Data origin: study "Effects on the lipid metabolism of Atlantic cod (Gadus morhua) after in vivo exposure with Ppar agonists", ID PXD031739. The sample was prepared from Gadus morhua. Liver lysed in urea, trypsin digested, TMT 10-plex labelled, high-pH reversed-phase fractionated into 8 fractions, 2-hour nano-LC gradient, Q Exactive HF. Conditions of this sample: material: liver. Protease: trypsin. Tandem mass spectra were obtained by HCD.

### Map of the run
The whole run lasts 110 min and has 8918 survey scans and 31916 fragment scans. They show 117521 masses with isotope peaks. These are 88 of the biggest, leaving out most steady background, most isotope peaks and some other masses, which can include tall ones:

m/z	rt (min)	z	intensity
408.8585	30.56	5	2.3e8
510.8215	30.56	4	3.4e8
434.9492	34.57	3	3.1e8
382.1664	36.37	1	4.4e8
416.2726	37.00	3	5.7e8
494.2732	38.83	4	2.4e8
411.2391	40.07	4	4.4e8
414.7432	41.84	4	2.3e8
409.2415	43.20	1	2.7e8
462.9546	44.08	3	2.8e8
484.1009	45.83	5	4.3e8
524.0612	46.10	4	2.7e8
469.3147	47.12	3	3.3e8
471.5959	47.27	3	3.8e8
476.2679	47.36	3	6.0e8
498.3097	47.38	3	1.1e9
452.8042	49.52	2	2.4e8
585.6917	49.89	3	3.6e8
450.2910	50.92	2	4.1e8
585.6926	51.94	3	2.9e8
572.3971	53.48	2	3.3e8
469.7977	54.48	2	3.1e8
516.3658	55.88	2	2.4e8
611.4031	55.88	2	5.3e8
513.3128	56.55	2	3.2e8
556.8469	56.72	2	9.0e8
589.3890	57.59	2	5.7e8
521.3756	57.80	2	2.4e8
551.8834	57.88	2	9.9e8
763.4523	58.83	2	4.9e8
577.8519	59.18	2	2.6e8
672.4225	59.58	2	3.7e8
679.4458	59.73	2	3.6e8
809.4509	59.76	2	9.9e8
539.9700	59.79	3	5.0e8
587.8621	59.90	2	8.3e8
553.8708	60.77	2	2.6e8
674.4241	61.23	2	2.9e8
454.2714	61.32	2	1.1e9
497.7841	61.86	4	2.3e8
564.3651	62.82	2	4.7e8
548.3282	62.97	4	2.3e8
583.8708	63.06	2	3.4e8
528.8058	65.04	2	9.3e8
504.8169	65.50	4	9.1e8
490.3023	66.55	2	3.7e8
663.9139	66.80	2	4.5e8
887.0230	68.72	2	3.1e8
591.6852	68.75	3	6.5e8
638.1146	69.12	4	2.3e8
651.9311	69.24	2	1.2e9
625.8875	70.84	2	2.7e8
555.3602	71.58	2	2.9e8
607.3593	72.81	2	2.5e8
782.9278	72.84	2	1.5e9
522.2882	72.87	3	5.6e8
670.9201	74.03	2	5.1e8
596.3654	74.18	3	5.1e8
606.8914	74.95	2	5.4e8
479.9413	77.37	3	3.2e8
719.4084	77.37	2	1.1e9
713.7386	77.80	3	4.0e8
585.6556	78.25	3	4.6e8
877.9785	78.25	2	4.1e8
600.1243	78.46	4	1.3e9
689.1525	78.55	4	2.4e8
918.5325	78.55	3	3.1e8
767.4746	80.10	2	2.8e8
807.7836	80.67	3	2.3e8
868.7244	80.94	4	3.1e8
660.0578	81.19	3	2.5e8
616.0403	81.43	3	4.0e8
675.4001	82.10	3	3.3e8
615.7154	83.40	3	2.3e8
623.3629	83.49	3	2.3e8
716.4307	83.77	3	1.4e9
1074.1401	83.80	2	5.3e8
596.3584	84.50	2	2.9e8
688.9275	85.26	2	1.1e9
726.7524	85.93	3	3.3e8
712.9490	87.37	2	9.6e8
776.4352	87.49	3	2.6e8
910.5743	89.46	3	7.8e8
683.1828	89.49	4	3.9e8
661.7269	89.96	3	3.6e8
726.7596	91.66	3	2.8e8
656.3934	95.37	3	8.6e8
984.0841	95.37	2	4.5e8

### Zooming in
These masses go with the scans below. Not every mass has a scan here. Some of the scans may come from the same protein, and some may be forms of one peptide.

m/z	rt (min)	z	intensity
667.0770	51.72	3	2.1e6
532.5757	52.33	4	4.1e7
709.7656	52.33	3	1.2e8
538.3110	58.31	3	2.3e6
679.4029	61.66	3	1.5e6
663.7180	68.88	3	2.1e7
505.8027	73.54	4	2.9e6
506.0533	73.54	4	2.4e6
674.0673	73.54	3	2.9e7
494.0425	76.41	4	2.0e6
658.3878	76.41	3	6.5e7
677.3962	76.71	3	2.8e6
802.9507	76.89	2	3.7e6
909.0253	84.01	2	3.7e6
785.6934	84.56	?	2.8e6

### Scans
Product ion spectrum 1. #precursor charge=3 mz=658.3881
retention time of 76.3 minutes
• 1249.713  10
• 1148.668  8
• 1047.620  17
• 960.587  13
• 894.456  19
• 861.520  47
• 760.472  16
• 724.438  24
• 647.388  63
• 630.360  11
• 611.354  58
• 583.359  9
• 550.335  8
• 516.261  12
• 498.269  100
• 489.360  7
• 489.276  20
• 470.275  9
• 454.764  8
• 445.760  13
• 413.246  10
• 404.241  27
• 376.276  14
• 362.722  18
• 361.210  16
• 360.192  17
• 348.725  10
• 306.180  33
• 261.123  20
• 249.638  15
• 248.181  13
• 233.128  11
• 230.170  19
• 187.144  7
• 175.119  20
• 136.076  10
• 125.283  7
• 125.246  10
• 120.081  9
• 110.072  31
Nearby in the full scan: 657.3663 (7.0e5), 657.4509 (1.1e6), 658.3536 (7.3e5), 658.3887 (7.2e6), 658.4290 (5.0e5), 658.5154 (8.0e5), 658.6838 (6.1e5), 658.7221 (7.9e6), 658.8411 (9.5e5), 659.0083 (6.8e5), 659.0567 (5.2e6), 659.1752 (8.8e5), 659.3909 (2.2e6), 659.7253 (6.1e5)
Possible identities:
- [TMT6plex]-MHLLTTSVTLPYVLR [high, 99%]
Ion assignments: {"y(1)": 175.119, "y(4)": 550.335, "y(5)": 647.388, "y(6)": 760.472, "y(7)": 861.520, "y(8)": 960.587, "y(9)": 1047.620, "y(10)": 1148.668, "y(11)": 1249.713, "b(1)": 361.210, "b(2)": 498.269, "b(2) 2+": 249.638, "b(3)": 611.354, "b(3) 2+": 306.180, "b(4)": 724.438, "b(4) 2+": 362.722, "b(5) 2+": 413.246, "y(5)-NH3": 630.360, "b(5)-H2O 2+": 404.241, "b(6)-H2O 2+": 454.764, "a(2)": 470.275, "a(3)": 583.359, "internal PY-CO": 233.128, "internal PY": 261.123, "internal PYV": 360.192, "immonium H": 110.072, "immonium Y": 136.076, "whole tag": 230.170}

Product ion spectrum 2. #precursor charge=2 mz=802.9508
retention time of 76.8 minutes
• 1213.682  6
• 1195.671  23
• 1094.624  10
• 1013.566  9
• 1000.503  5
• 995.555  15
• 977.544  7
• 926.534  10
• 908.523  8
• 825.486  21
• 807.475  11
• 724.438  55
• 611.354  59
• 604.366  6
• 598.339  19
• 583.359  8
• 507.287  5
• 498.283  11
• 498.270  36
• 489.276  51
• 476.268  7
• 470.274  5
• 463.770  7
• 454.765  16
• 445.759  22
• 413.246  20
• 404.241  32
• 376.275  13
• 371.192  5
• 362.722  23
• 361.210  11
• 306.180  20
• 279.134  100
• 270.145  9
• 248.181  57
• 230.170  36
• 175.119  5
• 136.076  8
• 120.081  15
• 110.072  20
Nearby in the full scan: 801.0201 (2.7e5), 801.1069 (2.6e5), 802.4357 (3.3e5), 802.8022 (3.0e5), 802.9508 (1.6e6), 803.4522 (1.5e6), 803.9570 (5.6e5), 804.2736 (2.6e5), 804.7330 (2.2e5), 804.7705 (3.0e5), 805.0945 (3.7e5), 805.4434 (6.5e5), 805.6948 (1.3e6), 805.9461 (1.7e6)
Against scan 1, this peptide measures about 368.26 Da lighter. The peaks in common include scan 1's b(1), b(2), b(3) and b(4). Shifted by that mass: that scan's y(5) to 279.134 (y(2) here).
Possible identities:
- [TMT6plex]-MHLLTTSVTLPY [high, 99%]
Ion assignments: {"y(2)": 279.134, "b(1)": 361.210, "b(2)": 498.270, "b(3)": 611.354, "b(4)": 724.438, "b(5)": 825.486, "b(6)": 926.534, "b(6) 2+": 463.770, "b(7)": 1013.566, "b(7) 2+": 507.287, "b(9)": 1213.682, "b(5)-H2O": 807.475, "b(6)-H2O": 908.523, "b(6)-H2O 2+": 454.765, "b(7)-H2O": 995.555, "b(7)-H2O 2+": 498.283, "b(8)-H2O": 1094.624, "b(9)-H2O": 1195.671, "b(9)-H2O 2+": 598.339, "a(2)": 470.274, "a(3)": 583.359, "immonium H": 110.072, "immonium Y": 136.076, "whole tag": 230.170}

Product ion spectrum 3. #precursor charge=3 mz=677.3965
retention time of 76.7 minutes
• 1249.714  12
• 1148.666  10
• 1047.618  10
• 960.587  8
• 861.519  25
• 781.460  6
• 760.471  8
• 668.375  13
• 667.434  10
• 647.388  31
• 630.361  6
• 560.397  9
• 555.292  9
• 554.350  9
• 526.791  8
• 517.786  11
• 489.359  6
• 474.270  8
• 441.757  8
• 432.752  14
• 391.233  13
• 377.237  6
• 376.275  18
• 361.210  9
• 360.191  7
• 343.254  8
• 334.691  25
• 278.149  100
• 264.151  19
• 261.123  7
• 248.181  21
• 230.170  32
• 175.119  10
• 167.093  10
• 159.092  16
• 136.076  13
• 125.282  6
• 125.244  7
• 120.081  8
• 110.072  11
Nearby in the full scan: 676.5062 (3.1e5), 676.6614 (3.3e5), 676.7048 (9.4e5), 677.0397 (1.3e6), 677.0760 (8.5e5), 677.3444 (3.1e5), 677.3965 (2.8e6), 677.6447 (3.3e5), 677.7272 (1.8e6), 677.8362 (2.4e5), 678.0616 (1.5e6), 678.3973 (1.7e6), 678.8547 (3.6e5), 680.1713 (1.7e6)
Against scan 1, the neutral mass is about 57.03 Da heavier. Shared peaks include that scan's y(1), y(5), y(6), y(7), y(8), y(9), y(10) and y(11). Moved by the same mass, divided by the ion's charge: that scan's b(2) to 555.292, b(2) 2+ to 278.149, b(3) to 668.375, b(3) 2+ to 334.691, b(4) to 781.460.
Possible identities:
- [TMT6plex]-MH[Carbamidomethyl]LLTTSVTLPYVLR [medium, 75%]
- another sequence or form [very low, 25%]
Ion assignments: {"y(1)": 175.119, "y(5)": 647.388, "y(6)": 760.471, "y(7)": 861.519, "y(8)": 960.587, "y(9)": 1047.618, "y(10)": 1148.666, "y(11)": 1249.714, "b(1)": 361.210, "b(2)": 555.292, "b(2) 2+": 278.149, "b(3)": 668.375, "b(3) 2+": 334.691, "b(4)": 781.460, "b(4) 2+": 391.233, "b(5) 2+": 441.757, "y(5)-NH3": 630.361, "b(5)-H2O 2+": 432.752, "b(7)-H2O 2+": 526.791, "internal PY": 261.123, "internal PYV": 360.191, "immonium H": 110.072, "immonium Y": 136.076, "whole tag": 230.170}

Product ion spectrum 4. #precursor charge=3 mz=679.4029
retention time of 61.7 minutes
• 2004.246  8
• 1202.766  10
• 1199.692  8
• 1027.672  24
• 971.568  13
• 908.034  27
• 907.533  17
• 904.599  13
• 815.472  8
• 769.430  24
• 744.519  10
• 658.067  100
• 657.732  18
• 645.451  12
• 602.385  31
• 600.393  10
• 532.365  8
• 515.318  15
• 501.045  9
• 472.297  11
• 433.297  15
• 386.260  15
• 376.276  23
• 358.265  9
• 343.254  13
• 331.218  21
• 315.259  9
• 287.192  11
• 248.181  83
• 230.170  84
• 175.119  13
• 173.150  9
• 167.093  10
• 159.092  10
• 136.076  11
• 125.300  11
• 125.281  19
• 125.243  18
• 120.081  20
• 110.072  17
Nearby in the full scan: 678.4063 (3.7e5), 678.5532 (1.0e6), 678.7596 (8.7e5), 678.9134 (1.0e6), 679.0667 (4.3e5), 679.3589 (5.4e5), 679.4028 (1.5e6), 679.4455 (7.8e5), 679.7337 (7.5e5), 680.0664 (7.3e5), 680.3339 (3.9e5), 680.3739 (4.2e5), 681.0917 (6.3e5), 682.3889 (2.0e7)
Possible identities:
- [TMT6plex]-IEM[Oxidation]VDWLGNK[TMT6plex]K[TMT6plex] [fairly high, 90%]
Ion assignments: {"y(1)": 376.276, "y(4)": 904.599, "y(6) 2+": 602.385, "b(1)": 343.254, "b(2)": 472.297, "y(1)-H2O": 358.265, "b(5)-CH4SO": 769.430, "a(1)": 315.259, "parent-CH4SO 3+": 658.067, "immonium W": 159.092, "whole tag": 230.170}

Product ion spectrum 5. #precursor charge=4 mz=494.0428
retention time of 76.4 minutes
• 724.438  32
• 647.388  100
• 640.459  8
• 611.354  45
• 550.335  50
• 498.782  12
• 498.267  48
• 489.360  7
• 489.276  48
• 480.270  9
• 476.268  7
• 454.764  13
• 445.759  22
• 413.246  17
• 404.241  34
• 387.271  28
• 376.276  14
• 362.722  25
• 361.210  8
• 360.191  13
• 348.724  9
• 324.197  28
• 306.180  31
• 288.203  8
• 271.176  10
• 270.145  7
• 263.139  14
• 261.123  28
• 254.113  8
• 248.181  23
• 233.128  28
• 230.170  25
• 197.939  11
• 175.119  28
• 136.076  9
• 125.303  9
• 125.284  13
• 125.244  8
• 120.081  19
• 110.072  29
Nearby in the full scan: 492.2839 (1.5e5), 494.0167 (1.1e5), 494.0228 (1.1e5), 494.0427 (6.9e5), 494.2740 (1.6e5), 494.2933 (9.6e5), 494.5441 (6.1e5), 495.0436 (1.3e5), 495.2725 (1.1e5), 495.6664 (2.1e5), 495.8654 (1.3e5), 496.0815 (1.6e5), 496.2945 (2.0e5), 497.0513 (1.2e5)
Same neutral mass as scan 1, at another charge and at about the same time. Shared peaks include that scan's b(3), b(3) 2+, b(4), b(4) 2+, b(5) 2+, y(1), y(4) and y(5).
Possible identities:
- [TMT6plex]-MHLLTTSVTLPYVLR [high, 99%]
Ion assignments: {"y(1)": 175.119, "y(2)": 288.203, "y(3)": 387.271, "y(4)": 550.335, "y(5)": 647.388, "y(5) 2+": 324.197, "b(1)": 361.210, "b(2)": 498.267, "b(3)": 611.354, "b(3) 2+": 306.180, "b(4)": 724.438, "b(4) 2+": 362.722, "b(5) 2+": 413.246, "y(2)-NH3": 271.176, "b(5)-H2O 2+": 404.241, "b(6)-H2O 2+": 454.764, "internal PY-CO": 233.128, "internal PY": 261.123, "internal YV": 263.139, "internal PYV": 360.191, "immonium H": 110.072, "immonium Y": 136.076, "whole tag": 230.170}

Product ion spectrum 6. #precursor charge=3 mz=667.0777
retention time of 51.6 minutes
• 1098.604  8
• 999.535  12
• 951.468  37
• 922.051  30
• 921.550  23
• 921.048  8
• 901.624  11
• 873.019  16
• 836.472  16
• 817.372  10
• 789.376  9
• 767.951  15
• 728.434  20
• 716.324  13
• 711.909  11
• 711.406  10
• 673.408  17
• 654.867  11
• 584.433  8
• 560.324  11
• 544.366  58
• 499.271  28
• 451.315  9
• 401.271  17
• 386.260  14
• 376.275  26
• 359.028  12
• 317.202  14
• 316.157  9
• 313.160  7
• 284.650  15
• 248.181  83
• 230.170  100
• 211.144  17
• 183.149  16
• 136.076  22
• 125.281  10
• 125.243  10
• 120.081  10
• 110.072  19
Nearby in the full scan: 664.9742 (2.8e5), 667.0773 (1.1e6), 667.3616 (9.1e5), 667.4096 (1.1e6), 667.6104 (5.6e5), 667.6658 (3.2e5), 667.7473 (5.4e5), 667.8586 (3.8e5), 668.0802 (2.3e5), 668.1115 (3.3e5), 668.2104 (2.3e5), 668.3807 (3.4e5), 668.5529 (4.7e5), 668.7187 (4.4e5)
Possible identities:
- [TMT6plex]-SVSGLYYVK[TMT6plex]PAK[TMT6plex] [high, 99%]
Ion assignments: {"y(1)": 376.275, "y(3)": 544.366, "y(4)": 901.624, "y(4) 2+": 451.315, "b(1)": 317.202, "b(4)": 560.324, "b(5)": 673.408, "b(6)": 836.472, "b(7)": 999.535, "b(8)": 1098.604, "b(9) 2+": 728.434, "b(10)-H2O 2+": 767.951, "immonium Y": 136.076, "whole tag": 230.170}

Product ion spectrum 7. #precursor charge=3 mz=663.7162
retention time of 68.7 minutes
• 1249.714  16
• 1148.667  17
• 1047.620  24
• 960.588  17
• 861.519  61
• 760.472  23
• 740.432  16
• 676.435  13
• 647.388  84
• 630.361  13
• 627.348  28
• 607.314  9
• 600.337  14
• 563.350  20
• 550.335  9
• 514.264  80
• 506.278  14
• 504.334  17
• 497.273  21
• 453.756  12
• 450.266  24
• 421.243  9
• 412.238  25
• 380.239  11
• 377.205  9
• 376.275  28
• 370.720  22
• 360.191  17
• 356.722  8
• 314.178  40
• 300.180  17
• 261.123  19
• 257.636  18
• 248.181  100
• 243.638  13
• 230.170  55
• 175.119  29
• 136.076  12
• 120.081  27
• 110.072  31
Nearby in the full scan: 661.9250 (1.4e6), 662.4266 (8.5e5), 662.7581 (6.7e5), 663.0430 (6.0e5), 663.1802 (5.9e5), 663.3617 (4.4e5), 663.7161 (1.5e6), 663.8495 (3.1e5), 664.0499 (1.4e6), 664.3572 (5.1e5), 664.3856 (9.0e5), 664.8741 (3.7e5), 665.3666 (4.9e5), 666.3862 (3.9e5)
Relative to scan 1, the neutral mass is about 15.98 Da heavier. The peaks in common include that scan's y(4), y(5), y(6), y(7), y(8), y(9), y(10) and y(11). Moved by the same mass, divided by the ion's charge: scan 1's b(2) to 514.264, b(2) 2+ to 257.636, b(3) to 627.348, b(3) 2+ to 314.178, b(4) to 740.432.
Possible identities:
- [TMT6plex]-M[Oxidation]HLLTTSVTLPYVLR [high, 99%]
Ion assignments: {"y(1)": 175.119, "y(4)": 550.335, "y(5)": 647.388, "y(6)": 760.472, "y(7)": 861.519, "y(8)": 960.588, "y(9)": 1047.620, "y(10)": 1148.667, "y(11)": 1249.714, "b(1)": 377.205, "b(2)": 514.264, "b(2) 2+": 257.636, "b(3)": 627.348, "b(3) 2+": 314.178, "b(4)": 740.432, "b(4) 2+": 370.720, "b(5) 2+": 421.243, "y(5)-NH3": 630.361, "b(2)-CH4SO": 450.266, "b(3)-CH4SO": 563.350, "b(4)-CH4SO": 676.435, "b(5)-H2O 2+": 412.238, "b(7)-H2O 2+": 506.278, "internal PY": 261.123, "internal PYV": 360.191, "immonium H": 110.072, "immonium Y": 136.076, "whole tag": 230.170}

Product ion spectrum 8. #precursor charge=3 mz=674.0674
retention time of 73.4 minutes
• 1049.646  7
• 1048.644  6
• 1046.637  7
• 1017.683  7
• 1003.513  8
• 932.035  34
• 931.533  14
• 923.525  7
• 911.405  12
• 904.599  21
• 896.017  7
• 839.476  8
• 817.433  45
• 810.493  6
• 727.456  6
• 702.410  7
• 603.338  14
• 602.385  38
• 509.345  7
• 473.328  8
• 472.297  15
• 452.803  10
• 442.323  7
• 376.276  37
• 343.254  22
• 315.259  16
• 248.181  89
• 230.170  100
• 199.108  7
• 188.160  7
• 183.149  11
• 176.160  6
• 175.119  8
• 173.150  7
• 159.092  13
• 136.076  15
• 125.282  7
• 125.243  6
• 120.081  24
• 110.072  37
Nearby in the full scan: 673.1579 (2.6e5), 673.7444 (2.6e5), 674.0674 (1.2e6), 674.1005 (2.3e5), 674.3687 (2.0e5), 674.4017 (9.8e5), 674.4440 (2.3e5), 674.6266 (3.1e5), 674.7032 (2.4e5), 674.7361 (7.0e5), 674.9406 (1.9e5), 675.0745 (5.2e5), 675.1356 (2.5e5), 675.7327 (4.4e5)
Relative to scan 4, the neutral mass is about 16.01 Da lighter. Recurring here: that scan's b(1), b(2), y(1), y(4) and y(6) 2+.
Possible identities:
- [TMT6plex]-IEMVDWLGNK[TMT6plex]K[TMT6plex] [high, 99%]
Ion assignments: {"y(1)": 376.276, "y(4)": 904.599, "y(4) 2+": 452.803, "y(5)": 1017.683, "y(5) 2+": 509.345, "y(6) 2+": 602.385, "y(10) 2+": 839.476, "b(1)": 343.254, "b(2)": 472.297, "b(3)": 603.338, "b(4)": 702.410, "b(5)": 817.433, "b(6)": 1003.513, "a(1)": 315.259, "immonium W": 159.092, "whole tag": 230.170}

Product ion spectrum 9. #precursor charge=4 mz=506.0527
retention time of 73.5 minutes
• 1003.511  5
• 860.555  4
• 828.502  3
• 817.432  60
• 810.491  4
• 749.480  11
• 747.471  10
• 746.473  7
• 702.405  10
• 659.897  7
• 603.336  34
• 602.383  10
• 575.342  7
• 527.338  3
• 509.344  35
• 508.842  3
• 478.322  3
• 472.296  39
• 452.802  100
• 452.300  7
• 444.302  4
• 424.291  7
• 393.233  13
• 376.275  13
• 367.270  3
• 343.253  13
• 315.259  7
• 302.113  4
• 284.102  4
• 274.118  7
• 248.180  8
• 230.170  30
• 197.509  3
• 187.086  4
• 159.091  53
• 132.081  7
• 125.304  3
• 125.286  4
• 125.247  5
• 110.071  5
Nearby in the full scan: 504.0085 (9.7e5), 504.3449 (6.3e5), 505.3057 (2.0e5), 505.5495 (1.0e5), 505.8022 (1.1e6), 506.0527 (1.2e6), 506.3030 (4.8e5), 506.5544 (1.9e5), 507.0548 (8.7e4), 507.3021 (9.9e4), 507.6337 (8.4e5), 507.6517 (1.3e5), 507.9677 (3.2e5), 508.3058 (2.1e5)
Possible identities:
- [TMT6plex]-IEMVDWLGNK[TMT6plex]K[TMT6plex] at M+1 [high, 99%]
Ion assignments: {"y(1)": 376.275, "y(2) 2+": 367.270, "y(3) 2+": 424.291, "y(4) 2+": 452.802, "y(5) 2+": 509.344, "y(6) 2+": 602.383, "y(7) 2+": 659.897, "b(1)": 343.253, "b(2)": 472.296, "b(3)": 603.336, "b(4)": 702.405, "b(5)": 817.432, "b(6)": 1003.511, "a(1)": 315.259, "a(2)": 444.302, "a(3)": 575.342, "internal DW-CO": 274.118, "internal DW": 302.113, "immonium W": 159.091, "whole tag": 230.170}

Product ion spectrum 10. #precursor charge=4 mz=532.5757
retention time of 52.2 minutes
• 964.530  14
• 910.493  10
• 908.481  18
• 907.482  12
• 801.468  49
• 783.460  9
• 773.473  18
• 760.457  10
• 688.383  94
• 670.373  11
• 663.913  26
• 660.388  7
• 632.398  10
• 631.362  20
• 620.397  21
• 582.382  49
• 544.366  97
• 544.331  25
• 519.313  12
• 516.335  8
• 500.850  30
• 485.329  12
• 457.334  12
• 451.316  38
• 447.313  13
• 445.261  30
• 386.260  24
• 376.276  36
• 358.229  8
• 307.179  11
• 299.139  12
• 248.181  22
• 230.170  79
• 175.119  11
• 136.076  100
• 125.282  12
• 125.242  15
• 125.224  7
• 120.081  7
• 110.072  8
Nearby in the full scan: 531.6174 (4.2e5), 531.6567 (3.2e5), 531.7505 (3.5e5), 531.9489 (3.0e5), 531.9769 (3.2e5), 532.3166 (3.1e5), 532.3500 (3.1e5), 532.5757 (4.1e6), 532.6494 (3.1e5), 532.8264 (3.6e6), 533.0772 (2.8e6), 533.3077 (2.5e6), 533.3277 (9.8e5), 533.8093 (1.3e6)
Relative to scan 6, the neutral mass is about 128.06 Da heavier. Recurring here: scan 6's y(1), y(3) and y(4) 2+. Shifted by that mass: scan 6's b(1) to 445.261 (b(3) here), b(4) to 688.383 (b(6) here), b(5) to 801.468 (b(7) here), b(6) to 964.530 (b(8) here).
Possible identities:
- [TMT6plex]-GASVSGLYYVK[TMT6plex]PAK[TMT6plex] [high, 99%]
Ion assignments: {"y(1)": 376.276, "y(2)": 447.313, "y(3)": 544.366, "y(4) 2+": 451.316, "y(5) 2+": 500.850, "y(6) 2+": 582.382, "y(7) 2+": 663.913, "b(2)": 358.229, "b(3)": 445.261, "b(4)": 544.331, "b(5)": 631.362, "b(6)": 688.383, "b(7)": 801.468, "b(8)": 964.530, "b(6)-H2O": 670.373, "b(7)-H2O": 783.460, "a(4)": 516.335, "a(6)": 660.388, "a(7)": 773.473, "internal VK[TMT6plex]": 457.334, "internal YVK[TMT6plex]": 620.397, "immonium Y": 136.076, "whole tag": 230.170}

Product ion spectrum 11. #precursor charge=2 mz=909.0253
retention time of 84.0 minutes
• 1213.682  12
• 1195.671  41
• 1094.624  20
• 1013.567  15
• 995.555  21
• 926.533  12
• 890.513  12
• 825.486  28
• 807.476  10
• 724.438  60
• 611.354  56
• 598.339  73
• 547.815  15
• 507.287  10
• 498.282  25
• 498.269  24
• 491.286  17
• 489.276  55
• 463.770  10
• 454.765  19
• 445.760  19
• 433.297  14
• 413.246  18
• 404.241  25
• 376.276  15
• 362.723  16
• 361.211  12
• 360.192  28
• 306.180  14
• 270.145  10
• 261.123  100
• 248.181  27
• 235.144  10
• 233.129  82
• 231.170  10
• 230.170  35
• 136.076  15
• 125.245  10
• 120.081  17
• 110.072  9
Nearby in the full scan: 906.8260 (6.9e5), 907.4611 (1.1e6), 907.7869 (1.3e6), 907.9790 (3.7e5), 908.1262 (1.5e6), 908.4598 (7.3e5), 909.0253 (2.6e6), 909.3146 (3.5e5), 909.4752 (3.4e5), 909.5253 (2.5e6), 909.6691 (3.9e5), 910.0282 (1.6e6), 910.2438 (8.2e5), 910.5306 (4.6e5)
Compared with scan 5, this peptide measures about 156.11 Da lighter. The peaks in common include scan 5's b(1), b(2), b(3) and b(4). Shifted by that mass: that scan's y(3) to 231.170 (y(2) here), y(5) to 491.286 (y(4) here).
Possible identities:
- [TMT6plex]-MHLLTTSVTLPYVL [high, 99%]
Ion assignments: {"y(2)": 231.170, "y(4)": 491.286, "b(1)": 361.211, "b(2)": 498.269, "b(3)": 611.354, "b(4)": 724.438, "b(5)": 825.486, "b(6)": 926.533, "b(7)": 1013.567, "b(7) 2+": 507.287, "b(9)": 1213.682, "b(5)-H2O": 807.476, "b(7)-H2O": 995.555, "b(7)-H2O 2+": 498.282, "b(8)-H2O": 1094.624, "b(8)-H2O 2+": 547.815, "b(9)-H2O": 1195.671, "b(9)-H2O 2+": 598.339, "internal PY-CO": 233.129, "internal PY": 261.123, "internal PYV": 360.192, "immonium H": 110.072, "immonium Y": 136.076, "whole tag": 230.170}

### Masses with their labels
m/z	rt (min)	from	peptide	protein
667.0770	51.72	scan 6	[TMT6plex]-SVSGLYYVK[TMT6plex]PAK[TMT6plex]	fgg
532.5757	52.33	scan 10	[TMT6plex]-GASVSGLYYVK[TMT6plex]PAK[TMT6plex]	fgg
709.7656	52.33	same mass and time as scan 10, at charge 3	[TMT6plex]-GASVSGLYYVK[TMT6plex]PAK[TMT6plex]	fgg
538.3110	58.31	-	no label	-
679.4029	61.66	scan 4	[TMT6plex]-IEM[Oxidation]VDWLGNK[TMT6plex]K[TMT6plex]	fgg
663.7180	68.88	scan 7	[TMT6plex]-M[Oxidation]HLLTTSVTLPYVLR	fgg
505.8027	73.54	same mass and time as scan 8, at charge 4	[TMT6plex]-IEMVDWLGNK[TMT6plex]K[TMT6plex]	fgg
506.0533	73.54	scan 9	[TMT6plex]-IEMVDWLGNK[TMT6plex]K[TMT6plex] at M+1	fgg
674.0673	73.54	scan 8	[TMT6plex]-IEMVDWLGNK[TMT6plex]K[TMT6plex]	fgg
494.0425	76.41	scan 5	[TMT6plex]-MHLLTTSVTLPYVLR	fgg
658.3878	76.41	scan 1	[TMT6plex]-MHLLTTSVTLPYVLR	fgg
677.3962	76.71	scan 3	[TMT6plex]-MH[Carbamidomethyl]LLTTSVTLPYVLR (uncertain)	fgg, if the peptide is right
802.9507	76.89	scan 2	[TMT6plex]-MHLLTTSVTLPY	fgg
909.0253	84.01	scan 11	[TMT6plex]-MHLLTTSVTLPYVL	fgg
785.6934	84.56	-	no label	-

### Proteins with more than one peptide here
- Scans 1, 2, 4, 5, 6, 7, 8, 9, 10 and 11: 6 peptides of Fibrinogen gamma chain (fgg, A0A8C4YWD2). These scans cover residues 178-191 and 251-276 of its 425 residues. Scan 3 may belong here too.